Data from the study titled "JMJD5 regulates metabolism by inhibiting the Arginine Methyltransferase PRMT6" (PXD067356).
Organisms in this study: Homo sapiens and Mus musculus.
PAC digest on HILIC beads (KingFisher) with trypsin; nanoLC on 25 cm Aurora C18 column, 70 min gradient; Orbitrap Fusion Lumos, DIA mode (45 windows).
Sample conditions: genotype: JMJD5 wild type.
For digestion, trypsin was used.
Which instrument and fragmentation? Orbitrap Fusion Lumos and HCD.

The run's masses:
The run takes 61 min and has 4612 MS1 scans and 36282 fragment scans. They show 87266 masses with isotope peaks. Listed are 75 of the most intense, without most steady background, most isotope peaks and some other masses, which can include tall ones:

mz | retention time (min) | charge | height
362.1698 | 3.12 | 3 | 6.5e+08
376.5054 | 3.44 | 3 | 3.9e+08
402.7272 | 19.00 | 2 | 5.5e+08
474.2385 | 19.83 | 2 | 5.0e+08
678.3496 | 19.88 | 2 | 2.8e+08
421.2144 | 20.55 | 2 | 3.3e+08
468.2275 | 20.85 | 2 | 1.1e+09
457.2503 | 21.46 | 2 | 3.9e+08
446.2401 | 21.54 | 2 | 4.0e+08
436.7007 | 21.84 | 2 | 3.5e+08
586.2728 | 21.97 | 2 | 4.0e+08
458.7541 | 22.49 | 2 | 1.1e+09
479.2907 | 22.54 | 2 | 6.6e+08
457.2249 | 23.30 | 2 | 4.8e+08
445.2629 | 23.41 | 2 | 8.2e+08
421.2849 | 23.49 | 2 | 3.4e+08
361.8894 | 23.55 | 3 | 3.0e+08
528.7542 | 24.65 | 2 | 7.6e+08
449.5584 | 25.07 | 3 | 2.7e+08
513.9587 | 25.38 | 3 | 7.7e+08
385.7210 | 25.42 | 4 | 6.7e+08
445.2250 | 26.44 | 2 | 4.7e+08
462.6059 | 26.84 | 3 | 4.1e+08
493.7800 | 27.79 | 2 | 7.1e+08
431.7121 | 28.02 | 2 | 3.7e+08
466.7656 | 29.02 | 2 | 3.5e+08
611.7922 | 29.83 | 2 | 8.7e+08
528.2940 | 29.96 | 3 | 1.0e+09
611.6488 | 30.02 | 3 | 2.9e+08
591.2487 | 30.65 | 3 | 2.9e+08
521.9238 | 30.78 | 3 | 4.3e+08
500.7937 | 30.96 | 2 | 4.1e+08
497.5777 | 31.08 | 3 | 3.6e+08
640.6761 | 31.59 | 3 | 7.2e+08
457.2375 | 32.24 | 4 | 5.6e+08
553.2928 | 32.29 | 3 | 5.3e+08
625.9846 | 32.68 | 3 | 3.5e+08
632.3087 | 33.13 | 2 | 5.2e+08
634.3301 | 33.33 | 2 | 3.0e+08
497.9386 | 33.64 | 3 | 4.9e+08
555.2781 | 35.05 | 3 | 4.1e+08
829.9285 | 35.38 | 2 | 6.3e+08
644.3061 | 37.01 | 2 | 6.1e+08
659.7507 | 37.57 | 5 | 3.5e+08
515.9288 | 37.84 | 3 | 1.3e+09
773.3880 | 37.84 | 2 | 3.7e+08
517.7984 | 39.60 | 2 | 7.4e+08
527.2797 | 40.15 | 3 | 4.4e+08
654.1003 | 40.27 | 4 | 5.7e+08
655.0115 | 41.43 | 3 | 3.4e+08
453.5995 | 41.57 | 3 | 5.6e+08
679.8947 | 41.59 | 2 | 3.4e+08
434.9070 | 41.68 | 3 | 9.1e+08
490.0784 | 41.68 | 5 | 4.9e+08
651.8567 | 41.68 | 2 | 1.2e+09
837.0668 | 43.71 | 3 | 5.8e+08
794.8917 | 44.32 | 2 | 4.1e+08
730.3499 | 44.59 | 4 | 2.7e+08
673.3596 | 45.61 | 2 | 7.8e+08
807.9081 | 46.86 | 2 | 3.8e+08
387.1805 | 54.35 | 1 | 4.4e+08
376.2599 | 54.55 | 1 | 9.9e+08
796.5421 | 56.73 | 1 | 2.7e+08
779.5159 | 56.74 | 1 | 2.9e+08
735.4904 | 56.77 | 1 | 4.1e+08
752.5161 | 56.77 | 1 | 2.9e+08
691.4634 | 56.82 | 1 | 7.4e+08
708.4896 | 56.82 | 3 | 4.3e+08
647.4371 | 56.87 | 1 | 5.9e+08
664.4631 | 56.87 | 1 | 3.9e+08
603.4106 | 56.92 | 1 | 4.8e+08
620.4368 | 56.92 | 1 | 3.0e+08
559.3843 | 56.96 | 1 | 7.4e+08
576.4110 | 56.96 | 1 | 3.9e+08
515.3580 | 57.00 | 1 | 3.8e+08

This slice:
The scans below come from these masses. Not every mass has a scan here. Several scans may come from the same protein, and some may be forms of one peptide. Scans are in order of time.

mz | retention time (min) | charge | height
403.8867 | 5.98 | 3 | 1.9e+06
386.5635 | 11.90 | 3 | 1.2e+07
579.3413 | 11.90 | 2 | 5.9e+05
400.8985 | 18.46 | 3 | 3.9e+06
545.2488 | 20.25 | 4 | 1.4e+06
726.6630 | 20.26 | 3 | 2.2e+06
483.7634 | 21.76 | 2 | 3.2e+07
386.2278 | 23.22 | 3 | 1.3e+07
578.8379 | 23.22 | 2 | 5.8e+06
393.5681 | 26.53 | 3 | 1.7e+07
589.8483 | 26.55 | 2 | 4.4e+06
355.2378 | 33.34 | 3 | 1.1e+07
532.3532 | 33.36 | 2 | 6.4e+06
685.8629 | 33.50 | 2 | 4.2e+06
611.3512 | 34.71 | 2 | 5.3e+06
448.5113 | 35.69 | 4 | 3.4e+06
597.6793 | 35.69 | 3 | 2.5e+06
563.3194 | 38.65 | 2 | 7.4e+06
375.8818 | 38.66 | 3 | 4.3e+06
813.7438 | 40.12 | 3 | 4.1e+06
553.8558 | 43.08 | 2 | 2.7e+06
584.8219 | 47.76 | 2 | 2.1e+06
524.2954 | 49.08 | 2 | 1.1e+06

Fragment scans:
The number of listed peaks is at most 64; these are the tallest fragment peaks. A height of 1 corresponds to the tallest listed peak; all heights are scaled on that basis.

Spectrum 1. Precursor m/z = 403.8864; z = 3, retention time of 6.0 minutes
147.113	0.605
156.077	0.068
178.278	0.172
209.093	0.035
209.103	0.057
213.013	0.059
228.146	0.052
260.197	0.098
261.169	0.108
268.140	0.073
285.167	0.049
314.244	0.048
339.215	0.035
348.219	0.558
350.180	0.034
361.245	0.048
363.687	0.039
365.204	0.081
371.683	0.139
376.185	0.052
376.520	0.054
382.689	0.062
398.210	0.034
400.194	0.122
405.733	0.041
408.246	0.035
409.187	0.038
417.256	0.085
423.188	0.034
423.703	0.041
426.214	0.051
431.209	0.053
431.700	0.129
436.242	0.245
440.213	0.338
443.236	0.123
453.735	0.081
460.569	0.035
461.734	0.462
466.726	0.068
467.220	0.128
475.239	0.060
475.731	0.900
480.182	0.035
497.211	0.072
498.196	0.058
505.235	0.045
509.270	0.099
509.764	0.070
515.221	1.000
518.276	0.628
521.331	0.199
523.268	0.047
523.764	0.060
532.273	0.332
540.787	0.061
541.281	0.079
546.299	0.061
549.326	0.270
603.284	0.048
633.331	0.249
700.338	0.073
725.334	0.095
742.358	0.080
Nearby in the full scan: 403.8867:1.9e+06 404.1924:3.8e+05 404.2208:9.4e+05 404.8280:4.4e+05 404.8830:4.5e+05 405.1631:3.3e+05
Fragment annotation: 147.113 y1 +K, 260.197 y2 +I, 348.219 y6^2+, 405.733 y7^2+ +D, 285.167 b2 +QR, 400.194 b3 +D, 515.221 b4 +D, 742.358 b6 +AR, 371.683 b6^2+, 440.213 b7^2+ +H, 475.731 b8^2+ +A, 532.273 b9^2+ +I, 268.140 b2-NH3, 497.211 b4-H2O, 498.196 b4-NH3, 725.334 b6-NH3, 431.209 b7-H2O^2+, 431.700 b7-NH3^2+, 466.726 b8-H2O^2+, 467.220 b8-NH3^2+, 523.268 b9-H2O^2+, 523.764 b9-NH3^2+, 398.210 p-NH3^3+, 209.103 internal-HA, 228.146 internal-AR, 365.204 internal-ARH, 436.242 internal-ARHA
Proposed peptide: QRDDARHAIK
Probability: 99%
Source protein: Mediator of RNA polymerase II transcription subunit 12 (MED12, Q93074)

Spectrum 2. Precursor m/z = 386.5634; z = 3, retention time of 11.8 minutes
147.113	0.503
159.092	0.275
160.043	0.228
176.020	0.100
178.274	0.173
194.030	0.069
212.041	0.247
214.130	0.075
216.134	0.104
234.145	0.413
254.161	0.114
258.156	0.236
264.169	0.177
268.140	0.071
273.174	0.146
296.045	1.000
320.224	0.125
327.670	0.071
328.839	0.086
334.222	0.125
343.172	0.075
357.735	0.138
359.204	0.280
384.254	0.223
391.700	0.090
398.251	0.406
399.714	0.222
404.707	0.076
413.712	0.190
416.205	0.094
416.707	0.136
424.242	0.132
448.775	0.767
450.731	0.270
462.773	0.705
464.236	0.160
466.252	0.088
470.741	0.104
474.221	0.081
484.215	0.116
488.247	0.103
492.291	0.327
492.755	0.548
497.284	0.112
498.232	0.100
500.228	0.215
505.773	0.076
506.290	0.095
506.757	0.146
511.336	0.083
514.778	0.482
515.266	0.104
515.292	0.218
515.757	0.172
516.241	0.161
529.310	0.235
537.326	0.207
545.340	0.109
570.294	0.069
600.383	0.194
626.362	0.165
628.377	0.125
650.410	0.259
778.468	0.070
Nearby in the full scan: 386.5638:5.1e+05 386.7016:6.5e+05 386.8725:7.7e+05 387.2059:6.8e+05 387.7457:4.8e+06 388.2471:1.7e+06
Fragment annotation: 147.113 y1 +K, 234.145 y2 +S, 334.222 b5^2+, 398.251 b6^2+ +Q, 462.773 b7^2+ +E, 506.290 b8^2+ +S, 216.134 y2-H2O, 474.221 y4-NH3, 424.242 b3-NH3, 537.326 b4-NH3, 650.410 b5-NH3, 778.468 b6-NH3, 497.284 b8-H2O^2+, 511.336 internal-RQLI
Proposed peptide: RRQLIQESK
Probability: 99%
Source protein: Protein Red (IK, Q13123)

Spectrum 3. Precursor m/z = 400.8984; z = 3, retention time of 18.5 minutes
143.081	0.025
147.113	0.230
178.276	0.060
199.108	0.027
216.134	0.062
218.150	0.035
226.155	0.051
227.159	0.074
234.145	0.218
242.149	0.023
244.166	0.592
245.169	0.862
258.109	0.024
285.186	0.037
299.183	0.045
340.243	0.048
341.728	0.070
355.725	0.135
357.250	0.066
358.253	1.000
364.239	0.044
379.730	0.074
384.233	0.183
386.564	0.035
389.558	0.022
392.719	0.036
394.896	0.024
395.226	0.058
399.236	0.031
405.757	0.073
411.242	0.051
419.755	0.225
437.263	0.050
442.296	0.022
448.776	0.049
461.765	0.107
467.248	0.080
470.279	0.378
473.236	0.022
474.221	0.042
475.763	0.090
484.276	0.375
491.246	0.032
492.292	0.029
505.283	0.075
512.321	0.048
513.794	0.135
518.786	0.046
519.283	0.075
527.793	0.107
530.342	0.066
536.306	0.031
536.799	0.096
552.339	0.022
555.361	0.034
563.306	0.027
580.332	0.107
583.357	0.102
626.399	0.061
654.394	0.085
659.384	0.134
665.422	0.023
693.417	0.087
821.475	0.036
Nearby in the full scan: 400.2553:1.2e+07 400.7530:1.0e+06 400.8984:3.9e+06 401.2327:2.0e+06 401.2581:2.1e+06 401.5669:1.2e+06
Against scan 2, the neutral mass is about 43.01 Da heavier. Shared peaks include that scan's y1 and y2. Shifted by that mass, divided by the ion's charge: scan 2's b5^2+ to 355.725, b6^2+ to 419.755, b8^2+ to 527.793.
Fragment annotation: 147.113 y1 +K, 234.145 y2 +S, 491.246 y4 +QE, 484.276 b3 +[+43.0058]-RRQ, 299.183 b4^2+ +L, 355.725 b5^2+ +I, 419.755 b6^2+ +Q, 527.793 b8^2+ +ES, 216.134 y2-H2O, 473.236 y4-H2O, 474.221 y4-NH3, 467.248 b3-NH3, 580.332 b4-NH3, 693.417 b5-NH3, 821.475 b6-NH3, 411.242 b6-NH3^2+, 475.763 b7-NH3^2+, 518.786 b8-H2O^2+, 519.283 b8-NH3^2+, 394.896 p-H2O^3+, 395.226 p-NH3^3+
Proposed peptide: [+43.0058]-RRQLIQESK
Probability: 65%
Source protein: Protein Red (IK, Q13123), if the peptide is right

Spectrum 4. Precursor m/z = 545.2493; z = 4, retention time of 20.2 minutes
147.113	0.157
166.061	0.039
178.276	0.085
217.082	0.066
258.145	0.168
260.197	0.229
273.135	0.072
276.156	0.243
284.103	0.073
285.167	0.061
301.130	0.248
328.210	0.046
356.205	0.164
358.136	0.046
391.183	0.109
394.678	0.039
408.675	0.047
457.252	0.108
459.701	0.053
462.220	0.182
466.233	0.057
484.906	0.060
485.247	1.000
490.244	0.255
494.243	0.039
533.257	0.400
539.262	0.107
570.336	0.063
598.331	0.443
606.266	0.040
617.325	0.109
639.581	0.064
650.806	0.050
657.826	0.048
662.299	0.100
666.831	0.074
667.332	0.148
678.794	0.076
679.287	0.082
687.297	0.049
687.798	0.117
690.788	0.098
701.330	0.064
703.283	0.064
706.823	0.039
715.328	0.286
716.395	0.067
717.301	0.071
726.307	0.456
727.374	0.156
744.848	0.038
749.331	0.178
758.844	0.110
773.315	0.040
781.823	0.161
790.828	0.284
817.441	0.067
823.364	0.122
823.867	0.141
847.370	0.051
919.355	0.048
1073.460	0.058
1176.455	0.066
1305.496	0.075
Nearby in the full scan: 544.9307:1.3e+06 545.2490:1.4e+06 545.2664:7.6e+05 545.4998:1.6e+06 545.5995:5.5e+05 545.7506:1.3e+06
Fragment annotation: 147.113 y1 +K, 276.156 y2 +E, 391.183 y3 +D, 462.220 y4 +A, 533.257 y5 +A, 662.299 y6 +E, 749.331 y7 +S, 690.788 y12^2+, 726.307 y13^2+ +A, 790.828 y14^2+ +E, 847.370 y15^2+ +I, 285.167 b2 +RQ, 356.205 b3 +A, 485.247 b4 +E, 598.331 b5 +I, 727.374 b6 +E, 650.806 b11^2+, 715.328 b12^2+ +E, 758.844 b13^2+ +S, 823.364 b14^2+ +E, 258.145 y2-H2O, 717.301 y13-H2O^2+, 781.823 y14-H2O^2+, 328.210 a3, 457.252 a4, 570.336 a5, 217.082 internal-ES, 823.867 b14^2+ 13C
Proposed peptide: RQAEIEAERC[+57.0215]GESEAADEK
Probability: 99%
Source protein: Mediator of RNA polymerase II transcription subunit 12 (MED12, Q93074)

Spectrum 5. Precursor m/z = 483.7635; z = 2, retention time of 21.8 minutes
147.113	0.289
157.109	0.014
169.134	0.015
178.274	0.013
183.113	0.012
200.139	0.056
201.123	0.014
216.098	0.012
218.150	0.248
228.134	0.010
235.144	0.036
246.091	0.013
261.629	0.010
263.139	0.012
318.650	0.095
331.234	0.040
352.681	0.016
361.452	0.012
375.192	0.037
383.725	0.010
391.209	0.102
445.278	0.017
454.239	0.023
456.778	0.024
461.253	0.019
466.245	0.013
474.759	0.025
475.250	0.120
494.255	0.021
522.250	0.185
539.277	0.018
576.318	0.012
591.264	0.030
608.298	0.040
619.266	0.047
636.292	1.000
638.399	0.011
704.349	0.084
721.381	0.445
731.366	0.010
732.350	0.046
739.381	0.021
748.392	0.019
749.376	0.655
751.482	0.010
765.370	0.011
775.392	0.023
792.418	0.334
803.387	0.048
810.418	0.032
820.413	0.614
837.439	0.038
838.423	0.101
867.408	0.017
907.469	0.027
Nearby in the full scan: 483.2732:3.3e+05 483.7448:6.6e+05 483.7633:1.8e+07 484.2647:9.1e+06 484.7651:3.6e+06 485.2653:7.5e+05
Fragment annotation: 147.113 y1 +K, 218.150 y2 +A, 331.234 y3 +L, 445.278 y4 +N, 576.318 y5 +M, 739.381 y6 +Y, 810.418 y7 +A, 391.209 b3 +RAY, 522.250 b4 +M, 261.629 b4^2+, 636.292 b5 +N, 318.650 b5^2+, 749.376 b6 +L, 375.192 b6^2+, 820.413 b7 +A, 200.139 y2-H2O, 201.123 y2-NH3, 619.266 b5-NH3, 731.366 b6-H2O, 732.350 b6-NH3, 803.387 b7-NH3, 494.255 a4, 608.298 a5, 721.381 a6, 792.418 a7, 474.759 p-H2O^2+, 475.250 p-NH3^2+, 228.134 internal-NL, 246.091 internal-MN
Proposed peptide: RAYMNLAK
Probability: 99%
Source protein: Mediator of RNA polymerase II transcription subunit 12 (MED12, Q93074)

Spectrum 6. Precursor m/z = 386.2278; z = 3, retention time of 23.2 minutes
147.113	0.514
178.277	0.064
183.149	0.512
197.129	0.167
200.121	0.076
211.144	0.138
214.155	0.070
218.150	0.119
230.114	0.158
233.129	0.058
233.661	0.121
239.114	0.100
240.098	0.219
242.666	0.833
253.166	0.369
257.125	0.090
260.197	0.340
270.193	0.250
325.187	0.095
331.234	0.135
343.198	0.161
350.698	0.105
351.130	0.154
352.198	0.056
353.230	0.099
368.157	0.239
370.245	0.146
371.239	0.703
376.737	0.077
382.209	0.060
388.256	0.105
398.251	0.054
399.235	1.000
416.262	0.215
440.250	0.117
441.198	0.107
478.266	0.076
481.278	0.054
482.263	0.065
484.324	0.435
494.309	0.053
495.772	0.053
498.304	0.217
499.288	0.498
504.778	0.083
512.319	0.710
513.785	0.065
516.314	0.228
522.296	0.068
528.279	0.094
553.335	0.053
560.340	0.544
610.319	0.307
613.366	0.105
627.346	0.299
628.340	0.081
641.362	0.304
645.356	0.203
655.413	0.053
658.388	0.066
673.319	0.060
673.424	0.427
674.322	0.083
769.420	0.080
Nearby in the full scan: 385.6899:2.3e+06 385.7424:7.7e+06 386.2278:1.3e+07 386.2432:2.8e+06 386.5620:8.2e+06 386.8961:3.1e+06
Fragment annotation: 147.113 y1 +K, 260.197 y2 +I, 388.256 y3 +Q, 516.314 y4 +Q, 645.356 y5 +E, 522.296 y8^2+ +REI, 270.193 b2 +LR, 399.235 b3 +E, 200.121 b3^2+, 512.319 b4 +I, 641.362 b5 +E, 769.420 b6 +Q, 370.245 y3-H2O, 498.304 y4-H2O, 499.288 y4-NH3, 627.346 y5-H2O, 513.785 y8-NH3^2+, 253.166 b2-NH3, 382.209 b3-NH3, 494.309 b4-H2O, 371.239 a3, 484.324 a4, 613.366 a5, 257.125 internal-QQ, 528.279 internal-REIE
Proposed peptide: LREIEQQIK
Probability: 99%
Source protein: Mediator of RNA polymerase II transcription subunit 12 (MED12, Q93074)

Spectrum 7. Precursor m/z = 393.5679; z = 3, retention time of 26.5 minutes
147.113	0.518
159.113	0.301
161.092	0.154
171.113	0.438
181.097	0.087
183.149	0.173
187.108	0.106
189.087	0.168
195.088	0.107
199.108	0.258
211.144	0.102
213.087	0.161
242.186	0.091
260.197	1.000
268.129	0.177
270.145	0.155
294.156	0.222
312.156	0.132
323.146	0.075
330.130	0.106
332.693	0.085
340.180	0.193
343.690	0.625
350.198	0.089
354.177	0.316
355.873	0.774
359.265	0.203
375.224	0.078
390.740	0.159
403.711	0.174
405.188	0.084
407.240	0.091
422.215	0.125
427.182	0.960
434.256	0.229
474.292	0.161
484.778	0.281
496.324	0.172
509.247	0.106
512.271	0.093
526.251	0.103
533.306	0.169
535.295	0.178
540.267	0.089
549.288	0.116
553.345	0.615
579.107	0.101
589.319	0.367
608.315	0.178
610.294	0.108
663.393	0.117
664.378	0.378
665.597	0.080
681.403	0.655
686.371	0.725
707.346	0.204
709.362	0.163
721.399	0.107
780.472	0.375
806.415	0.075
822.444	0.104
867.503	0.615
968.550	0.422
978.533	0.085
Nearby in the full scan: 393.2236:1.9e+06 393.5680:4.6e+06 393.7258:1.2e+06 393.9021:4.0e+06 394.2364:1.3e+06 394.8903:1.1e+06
Fragment annotation: 147.113 y1 +K, 260.197 y2 +L, 359.265 y3 +V, 496.324 y4 +H, 553.345 y5 +G, 681.403 y6 +Q, 780.472 y7 +V, 390.740 y7^2+, 867.503 y8 +S, 434.256 y8^2+, 968.550 y9 +T, 484.778 y9^2+, 533.306 y10^2+ +P, 355.873 y10^3+, 211.144 b2 +LP, 242.186 y2-H2O, 664.378 y6-NH3, 332.693 y6-NH3^2+, 183.149 a2, 294.156 internal-GHV, 323.146 internal-QGH, 407.240 internal-GHVL, 422.215 internal-VQGH
Proposed peptide: LPTSVQGHVLK
Probability: 99%
Source protein: Mediator of RNA polymerase II transcription subunit 12 (MED12, Q93074)

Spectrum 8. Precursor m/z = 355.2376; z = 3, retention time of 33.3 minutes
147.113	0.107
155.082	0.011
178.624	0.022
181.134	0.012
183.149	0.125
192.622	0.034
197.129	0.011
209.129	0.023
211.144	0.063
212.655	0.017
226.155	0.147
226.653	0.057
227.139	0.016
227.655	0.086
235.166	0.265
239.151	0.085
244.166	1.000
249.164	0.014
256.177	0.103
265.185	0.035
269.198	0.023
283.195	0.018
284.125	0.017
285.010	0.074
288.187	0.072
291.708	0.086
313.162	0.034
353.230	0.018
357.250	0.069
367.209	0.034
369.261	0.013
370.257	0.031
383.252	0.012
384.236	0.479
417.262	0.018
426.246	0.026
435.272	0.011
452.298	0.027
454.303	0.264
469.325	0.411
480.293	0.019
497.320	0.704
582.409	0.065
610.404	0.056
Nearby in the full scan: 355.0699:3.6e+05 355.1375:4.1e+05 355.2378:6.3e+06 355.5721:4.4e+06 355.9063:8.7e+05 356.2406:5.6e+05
Fragment annotation: 147.113 y1 +K, 244.166 y2 +P, 357.250 y3 +L, 454.303 y4 +P, 227.655 y4^2+, 256.177 b2 +VR, 384.236 b3 +Q, 192.622 b3^2+, 497.320 b4 +L, 249.164 b4^2+, 610.404 b5 +L, 226.155 y2-H2O, 227.139 y2-NH3, 239.151 b2-NH3, 367.209 b3-NH3, 480.293 b4-NH3, 469.325 a4, 582.409 a5, 183.149 internal-LP-CO, 211.144 internal-LP
Proposed peptide: VRQLLPLPK
Probability: 99%
Source protein: Mediator of RNA polymerase II transcription subunit 12 (MED12, Q93074) (or a close relative)

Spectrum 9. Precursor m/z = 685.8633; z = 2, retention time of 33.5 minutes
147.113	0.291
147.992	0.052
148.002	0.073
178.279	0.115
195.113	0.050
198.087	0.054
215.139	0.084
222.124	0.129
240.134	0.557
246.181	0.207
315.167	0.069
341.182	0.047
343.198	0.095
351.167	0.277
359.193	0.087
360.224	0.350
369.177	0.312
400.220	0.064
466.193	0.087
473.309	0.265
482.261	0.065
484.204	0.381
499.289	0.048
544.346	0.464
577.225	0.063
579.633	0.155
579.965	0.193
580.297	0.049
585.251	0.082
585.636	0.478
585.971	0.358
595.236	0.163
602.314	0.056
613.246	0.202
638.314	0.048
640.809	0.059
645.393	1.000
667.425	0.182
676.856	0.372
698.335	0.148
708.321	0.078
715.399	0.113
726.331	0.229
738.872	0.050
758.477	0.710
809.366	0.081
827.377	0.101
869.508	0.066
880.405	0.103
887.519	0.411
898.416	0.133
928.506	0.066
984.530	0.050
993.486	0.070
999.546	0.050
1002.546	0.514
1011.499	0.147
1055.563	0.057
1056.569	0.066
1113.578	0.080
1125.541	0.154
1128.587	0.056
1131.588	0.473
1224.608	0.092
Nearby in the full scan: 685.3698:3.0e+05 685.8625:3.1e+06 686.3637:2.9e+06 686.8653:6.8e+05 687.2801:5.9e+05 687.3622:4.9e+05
Fragment annotation: 147.113 y1 +K, 246.181 y2 +V, 360.224 y3 +N, 473.309 y4 +L, 544.346 y5 +A, 645.393 y6 +T, 758.477 y7 +L, 887.519 y8 +E, 1002.546 y9 +D, 1131.588 y10 +E, 240.134 b2 +[-17.0265]-QK, 369.177 b3 +E, 484.204 b4 +D, 613.246 b5 +E, 726.331 b6 +L, 827.377 b7 +T, 898.416 b8 +A, 1011.499 b9 +L, 1125.541 b10 +N, 1224.608 b11 +V, 343.198 y3-NH3, 869.508 y8-H2O, 984.530 y9-H2O, 1113.578 y10-H2O, 222.124 b2-H2O, 351.167 b3-H2O, 466.193 b4-H2O, 595.236 b5-H2O, 708.321 b6-H2O, 809.366 b7-H2O, 880.405 b8-H2O, 993.486 b9-H2O, 341.182 a3, 585.251 a5, 698.335 a6, 676.856 p-H2O^2+, 215.139 internal-LT, 400.220 internal-TALN
Proposed peptide: [-17.0265]-QKEDELTALNVK
Probability: 99%
Source protein: Mediator of RNA polymerase II transcription subunit 12 (MED12, Q93074)

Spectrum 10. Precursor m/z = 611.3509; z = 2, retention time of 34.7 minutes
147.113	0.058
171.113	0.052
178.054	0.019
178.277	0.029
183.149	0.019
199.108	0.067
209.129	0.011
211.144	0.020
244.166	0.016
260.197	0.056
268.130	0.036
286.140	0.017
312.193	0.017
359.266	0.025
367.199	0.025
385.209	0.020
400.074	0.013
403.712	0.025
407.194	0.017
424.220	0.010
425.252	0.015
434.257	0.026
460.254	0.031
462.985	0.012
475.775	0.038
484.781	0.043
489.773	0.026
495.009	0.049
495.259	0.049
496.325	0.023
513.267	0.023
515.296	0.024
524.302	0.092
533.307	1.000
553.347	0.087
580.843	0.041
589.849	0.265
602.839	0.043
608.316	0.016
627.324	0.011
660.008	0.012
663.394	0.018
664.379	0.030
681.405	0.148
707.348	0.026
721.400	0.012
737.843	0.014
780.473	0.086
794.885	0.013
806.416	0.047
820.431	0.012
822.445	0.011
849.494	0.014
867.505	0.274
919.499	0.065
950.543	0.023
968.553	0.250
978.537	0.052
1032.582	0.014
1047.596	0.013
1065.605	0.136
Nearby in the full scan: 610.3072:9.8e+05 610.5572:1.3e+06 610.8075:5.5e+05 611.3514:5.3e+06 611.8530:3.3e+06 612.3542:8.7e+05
Against scan 7, the neutral mass is about 43.01 Da heavier. Recurring here: that scan's y5, y6, y7, y8, y8^2+, y9, y9^2+ and y10^2+.
Fragment annotation: 147.113 y1 +K, 260.197 y2 +L, 359.266 y3 +V, 496.325 y4 +H, 553.347 y5 +G, 681.405 y6 +Q, 780.473 y7 +V, 867.505 y8 +S, 434.257 y8^2+, 968.553 y9 +T, 484.781 y9^2+, 1065.605 y10 +P, 533.307 y10^2+, 664.379 y6-NH3, 849.494 y8-H2O, 425.252 y8-H2O^2+, 950.543 y9-H2O, 475.775 y9-H2O^2+, 1047.596 y10-H2O, 524.302 y10-H2O^2+, 424.220 b4-H2O, 602.839 p-NH3^2+, 171.113 internal-PT-CO, 199.108 internal-PT, 268.130 internal-PTS-H2O, 286.140 internal-PTS, 385.209 internal-PTSV, 513.267 internal-PTSVQ
Proposed peptide: [+43.0058]-LPTSVQGHVLK
Probability: 90%
Source protein: Mediator of RNA polymerase II transcription subunit 12 (MED12, Q93074)

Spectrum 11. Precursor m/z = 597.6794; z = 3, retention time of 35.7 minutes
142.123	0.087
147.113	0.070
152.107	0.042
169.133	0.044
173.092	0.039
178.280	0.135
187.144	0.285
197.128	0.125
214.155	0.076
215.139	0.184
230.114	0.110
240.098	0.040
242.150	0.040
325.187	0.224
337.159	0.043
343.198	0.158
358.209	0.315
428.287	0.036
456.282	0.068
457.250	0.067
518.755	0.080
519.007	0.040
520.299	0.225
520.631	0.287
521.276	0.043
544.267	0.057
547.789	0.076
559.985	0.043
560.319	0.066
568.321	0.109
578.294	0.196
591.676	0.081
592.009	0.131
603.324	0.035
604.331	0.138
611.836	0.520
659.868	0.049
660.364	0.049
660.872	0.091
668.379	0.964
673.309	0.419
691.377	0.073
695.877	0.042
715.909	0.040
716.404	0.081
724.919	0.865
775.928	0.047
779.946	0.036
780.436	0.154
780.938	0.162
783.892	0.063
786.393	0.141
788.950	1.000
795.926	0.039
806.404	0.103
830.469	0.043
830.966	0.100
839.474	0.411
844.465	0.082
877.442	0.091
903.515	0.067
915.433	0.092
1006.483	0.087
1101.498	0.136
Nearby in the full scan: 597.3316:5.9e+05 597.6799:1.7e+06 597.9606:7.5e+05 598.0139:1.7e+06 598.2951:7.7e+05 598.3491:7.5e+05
Fragment annotation: 147.113 y1 +K, 568.321 y9^2+, 611.836 y10^2+ +S, 668.379 y11^2+ +L, 724.919 y12^2+ +I, 788.950 y13^2+ +Q, 839.474 y14^2+ +T, 559.985 y14^3+, 215.139 b2 +LT, 343.198 b3 +Q, 456.282 b4 +I, 603.324 y10-NH3^2+, 659.868 y11-NH3^2+, 715.909 y12-H2O^2+, 716.404 y12-NH3^2+, 779.946 y13-H2O^2+, 780.436 y13-NH3^2+, 830.469 y14-H2O^2+, 830.966 y14-NH3^2+, 197.128 b2-H2O, 325.187 b3-H2O, 187.144 a2, 428.287 a4, 591.676 p-H2O^3+, 592.009 p-NH3^3+, 214.155 internal-QI-CO, 230.114 internal-TQ, 242.150 internal-QI, 560.319 y14^3+ 13C, 660.364 y11-NH3^2+ 13C, 780.938 y13-NH3^2+ 13C
Proposed peptide: LTQILSYLRQGTRNK
Probability: 99%
Source protein: Protein Red (IK, Q13123)

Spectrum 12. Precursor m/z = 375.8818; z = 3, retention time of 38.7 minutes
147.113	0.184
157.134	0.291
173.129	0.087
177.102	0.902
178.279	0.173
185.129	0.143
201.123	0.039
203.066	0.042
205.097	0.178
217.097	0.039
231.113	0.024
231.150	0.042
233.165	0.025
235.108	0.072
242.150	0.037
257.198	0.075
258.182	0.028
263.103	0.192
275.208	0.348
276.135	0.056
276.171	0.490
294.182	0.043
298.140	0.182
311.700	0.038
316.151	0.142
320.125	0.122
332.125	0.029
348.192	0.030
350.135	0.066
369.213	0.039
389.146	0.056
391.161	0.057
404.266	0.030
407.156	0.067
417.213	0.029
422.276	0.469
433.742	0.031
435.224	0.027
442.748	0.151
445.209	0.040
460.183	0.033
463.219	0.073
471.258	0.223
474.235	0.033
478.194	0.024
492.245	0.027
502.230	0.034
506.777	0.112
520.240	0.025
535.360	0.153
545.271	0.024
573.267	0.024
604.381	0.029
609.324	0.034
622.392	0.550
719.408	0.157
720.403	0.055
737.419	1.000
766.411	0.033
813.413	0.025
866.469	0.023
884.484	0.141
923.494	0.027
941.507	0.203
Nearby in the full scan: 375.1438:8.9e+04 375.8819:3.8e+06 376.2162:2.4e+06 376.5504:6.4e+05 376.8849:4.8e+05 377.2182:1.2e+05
Fragment annotation: 147.113 y1 +K, 275.208 y2 +K, 422.276 y3 +F, 535.360 y4 +I, 622.392 y5 +S, 311.700 y5^2+, 737.419 y6 +D, 369.213 y6^2+, 884.484 y7 +F, 442.748 y7^2+, 941.507 y8 +G, 471.258 y8^2+, 506.777 y9^2+ +A, 185.129 b2 +IA, 242.150 b3 +G, 257.198 y2-H2O, 258.182 y2-NH3, 404.266 y3-H2O, 604.381 y5-H2O, 719.408 y6-H2O, 866.469 y7-H2O, 433.742 y7-H2O^2+, 923.494 y8-H2O, 573.267 b6-H2O, 157.134 a2, 173.129 internal-SI-CO, 177.102 internal-GF-CO, 201.123 internal-SI, 203.066 internal-DS, 205.097 internal-GF, 235.108 internal-FD-CO, 263.103 internal-FD, 276.135 internal-AGF, 276.171 internal-FK, 298.140 internal-DSI-H2O, 316.151 internal-DSI, 320.125 internal-GFD, 332.125 internal-FDS-H2O, 348.192 internal-SIF, 350.135 internal-FDS, 391.161 internal-AGFD, 407.156 internal-GFDS, 463.219 internal-FDSI
Proposed peptide: IAGFDSIFKK
Probability: 99%
Source protein: Mediator of RNA polymerase II transcription subunit 12 (MED12, Q93074)

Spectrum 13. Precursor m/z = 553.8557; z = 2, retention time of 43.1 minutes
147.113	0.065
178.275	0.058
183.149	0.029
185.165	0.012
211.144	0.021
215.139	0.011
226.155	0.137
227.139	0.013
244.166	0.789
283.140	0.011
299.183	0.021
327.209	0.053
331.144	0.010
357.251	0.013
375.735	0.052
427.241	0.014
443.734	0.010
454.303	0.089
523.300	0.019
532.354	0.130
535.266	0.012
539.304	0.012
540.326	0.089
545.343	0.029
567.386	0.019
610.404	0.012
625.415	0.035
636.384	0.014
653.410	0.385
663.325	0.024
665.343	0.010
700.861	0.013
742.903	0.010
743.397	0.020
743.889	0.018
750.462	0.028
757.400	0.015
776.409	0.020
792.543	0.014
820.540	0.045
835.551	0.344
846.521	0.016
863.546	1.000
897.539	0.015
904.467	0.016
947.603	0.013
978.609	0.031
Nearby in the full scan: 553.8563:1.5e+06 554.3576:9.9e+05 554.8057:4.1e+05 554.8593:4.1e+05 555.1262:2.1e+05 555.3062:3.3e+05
Against scan 8, the neutral mass is about 43.01 Da heavier. Shared peaks include that scan's y1, y2, y3 and y4. Moved by the same mass: that scan's b2 to 299.183, b3 to 427.241, b4 to 540.326, b5 to 653.410.
Fragment annotation: 147.113 y1 +K, 244.166 y2 +P, 357.251 y3 +L, 454.303 y4 +P, 567.386 y5 +L, 299.183 b2 +[+43.0058]-VR, 427.241 b3 +Q, 540.326 b4 +L, 653.410 b5 +L, 327.209 b5^2+, 750.462 b6 +P, 375.735 b6^2+, 863.546 b7 +L, 226.155 y2-H2O, 227.139 y2-NH3, 947.603 y8-NH3, 523.300 b4-NH3, 636.384 b5-NH3, 846.521 b7-NH3, 625.415 a5, 835.551 a7, 545.343 p-NH3^2+, 183.149 internal-LP-CO, 211.144 internal-LP
Proposed peptide: [+43.0058]-VRQLLPLPK
Probability: 85%
Source protein: Mediator of RNA polymerase II transcription subunit 12 (MED12, Q93074) (or a close relative)

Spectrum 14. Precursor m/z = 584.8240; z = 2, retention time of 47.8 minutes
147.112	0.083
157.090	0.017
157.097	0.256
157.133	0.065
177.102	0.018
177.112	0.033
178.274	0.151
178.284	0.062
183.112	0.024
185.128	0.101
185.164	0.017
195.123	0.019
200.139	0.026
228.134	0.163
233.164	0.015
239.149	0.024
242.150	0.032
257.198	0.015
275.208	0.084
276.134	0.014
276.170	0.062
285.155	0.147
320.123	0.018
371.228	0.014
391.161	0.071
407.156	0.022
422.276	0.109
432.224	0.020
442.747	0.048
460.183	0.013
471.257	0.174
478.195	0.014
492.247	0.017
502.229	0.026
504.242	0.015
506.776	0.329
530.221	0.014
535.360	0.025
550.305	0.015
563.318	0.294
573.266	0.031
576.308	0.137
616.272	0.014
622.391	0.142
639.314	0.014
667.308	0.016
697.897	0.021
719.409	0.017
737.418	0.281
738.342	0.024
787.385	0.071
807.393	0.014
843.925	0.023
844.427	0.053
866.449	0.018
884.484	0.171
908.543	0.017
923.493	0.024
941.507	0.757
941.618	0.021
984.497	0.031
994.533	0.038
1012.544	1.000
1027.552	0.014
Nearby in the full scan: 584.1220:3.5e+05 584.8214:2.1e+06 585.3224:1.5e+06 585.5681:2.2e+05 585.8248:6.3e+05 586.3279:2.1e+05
Compared with scan 12, this peptide measures about 43.01 Da heavier. Shared peaks include scan 12's y4, y5, y6, y7, y7^2+, y8, y8^2+ and y9^2+. Moved by the same mass: that scan's b2 to 228.134, b3 to 285.155.
Fragment annotation: 147.112 y1 +K, 275.208 y2 +K, 422.276 y3 +F, 535.360 y4 +I, 622.391 y5 +S, 737.418 y6 +D, 884.484 y7 +F, 442.747 y7^2+, 941.507 y8 +G, 471.257 y8^2+, 1012.544 y9 +A, 506.776 y9^2+, 157.097 b1 +[+43.0058]-I, 228.134 b2 +A, 285.155 b3 +G, 432.224 b4 +F, 257.198 y2-H2O, 719.409 y6-H2O, 923.493 y8-H2O, 994.533 y9-H2O, 616.272 b6-H2O, 200.139 a2, 576.308 p-NH3^2+, 276.134 internal-AGF, 276.170 internal-FK, 320.123 internal-GFD, 391.161 internal-AGFD, 407.156 internal-GFDS
Proposed peptide: [+43.0058]-IAGFDSIFKK
Probability: 60%
Source protein: Mediator of RNA polymerase II transcription subunit 12 (MED12, Q93074), if the peptide is right

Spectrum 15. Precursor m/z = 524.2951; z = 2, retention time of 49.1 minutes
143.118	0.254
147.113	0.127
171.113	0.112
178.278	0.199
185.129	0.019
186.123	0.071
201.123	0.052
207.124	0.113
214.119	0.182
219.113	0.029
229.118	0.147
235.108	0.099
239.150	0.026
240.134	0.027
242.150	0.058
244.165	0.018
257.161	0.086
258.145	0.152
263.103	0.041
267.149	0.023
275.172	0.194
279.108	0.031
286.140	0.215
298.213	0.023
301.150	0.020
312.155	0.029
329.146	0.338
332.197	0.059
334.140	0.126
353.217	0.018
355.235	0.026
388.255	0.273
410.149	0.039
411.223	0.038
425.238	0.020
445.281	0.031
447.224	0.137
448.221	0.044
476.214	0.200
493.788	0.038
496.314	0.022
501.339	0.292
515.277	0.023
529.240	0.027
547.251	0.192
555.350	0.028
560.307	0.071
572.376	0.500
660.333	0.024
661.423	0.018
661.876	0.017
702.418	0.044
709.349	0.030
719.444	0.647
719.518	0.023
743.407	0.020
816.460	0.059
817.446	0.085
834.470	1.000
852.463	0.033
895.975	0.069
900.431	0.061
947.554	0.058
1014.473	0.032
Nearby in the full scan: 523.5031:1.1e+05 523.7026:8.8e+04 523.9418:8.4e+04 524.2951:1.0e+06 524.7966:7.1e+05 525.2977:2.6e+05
Fragment annotation: 147.113 y1 +K, 275.172 y2 +Q, 388.255 y3 +L, 501.339 y4 +L, 572.376 y5 +A, 719.444 y6 +F, 834.470 y7 +D, 947.554 y8 +L, 214.119 b2 +[+43.0058]-GL, 329.146 b3 +D, 476.214 b4 +F, 547.251 b5 +A, 660.333 b6 +L, 257.161 y2-H2O, 258.145 y2-NH3, 555.350 y5-NH3, 702.418 y6-NH3, 816.460 y7-H2O, 817.446 y7-NH3, 529.240 b5-H2O, 186.123 a2, 301.150 a3, 448.221 a4, 185.129 internal-AL, 201.123 internal-LD-CO, 219.113 internal-FA, 229.118 internal-LD, 235.108 internal-DF-CO, 242.150 internal-LQ, 263.103 internal-DF, 298.213 internal-ALL, 332.197 internal-FAL, 334.140 internal-DFA, 355.235 internal-LLQ, 445.281 internal-FALL, 447.224 internal-LDFA
Proposed peptide: [+43.0058]-GLDFALLQK
Probability: 90%
Source protein: Protein Red (IK, Q13123)

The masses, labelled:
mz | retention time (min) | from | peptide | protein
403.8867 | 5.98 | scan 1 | QRDDARHAIK | MED12
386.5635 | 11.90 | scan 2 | RRQLIQESK | IK
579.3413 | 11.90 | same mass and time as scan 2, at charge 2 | RRQLIQESK | IK
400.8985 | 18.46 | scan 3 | [+43.0058]-RRQLIQESK (uncertain) | IK, if the peptide is right
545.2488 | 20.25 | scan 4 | RQAEIEAERC[+57.0215]GESEAADEK | MED12
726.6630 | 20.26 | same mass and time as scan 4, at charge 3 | RQAEIEAERC[+57.0215]GESEAADEK | MED12
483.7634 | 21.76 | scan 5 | RAYMNLAK | MED12
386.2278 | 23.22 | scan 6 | LREIEQQIK | MED12
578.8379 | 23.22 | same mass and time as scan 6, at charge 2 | LREIEQQIK | MED12
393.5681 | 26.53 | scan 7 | LPTSVQGHVLK | MED12
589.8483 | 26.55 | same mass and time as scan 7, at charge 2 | LPTSVQGHVLK | MED12
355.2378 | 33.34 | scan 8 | VRQLLPLPK | MED12 (or a close relative)
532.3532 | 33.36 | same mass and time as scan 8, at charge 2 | VRQLLPLPK | MED12 (or a close relative)
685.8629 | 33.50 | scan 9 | [-17.0265]-QKEDELTALNVK | MED12
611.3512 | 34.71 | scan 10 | [+43.0058]-LPTSVQGHVLK | MED12
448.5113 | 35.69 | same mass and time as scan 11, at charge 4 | LTQILSYLRQGTRNK | IK
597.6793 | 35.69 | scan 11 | LTQILSYLRQGTRNK | IK
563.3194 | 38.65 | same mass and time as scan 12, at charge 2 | IAGFDSIFKK | MED12
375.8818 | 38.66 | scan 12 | IAGFDSIFKK | MED12
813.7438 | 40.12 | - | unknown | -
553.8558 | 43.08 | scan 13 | [+43.0058]-VRQLLPLPK | MED12 (or a close relative)
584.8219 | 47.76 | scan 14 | [+43.0058]-IAGFDSIFKK (uncertain) | MED12, if the peptide is right
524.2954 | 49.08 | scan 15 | [+43.0058]-GLDFALLQK | IK

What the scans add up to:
- Scans 1, 4, 5, 6, 7, 8, 9, 10, 12 and 13: 8 peptides of Mediator of RNA polymerase II transcription subunit 12 (MED12, Q93074). These scans cover residues 31-42, 421-429, 532-550, 763-772, 1435-1445, 1611-1618, 1635-1643 and 1665-1674 of its 2177 residues. 1 of the peptides could also come from a close relative. Scan 14 may belong here too.
- Scans 2, 11 and 15: 3 peptides of Protein Red (IK, Q13123). These scans cover residues 143-151, 165-173 and 282-296 of its 557 residues. Scan 3 may belong here too.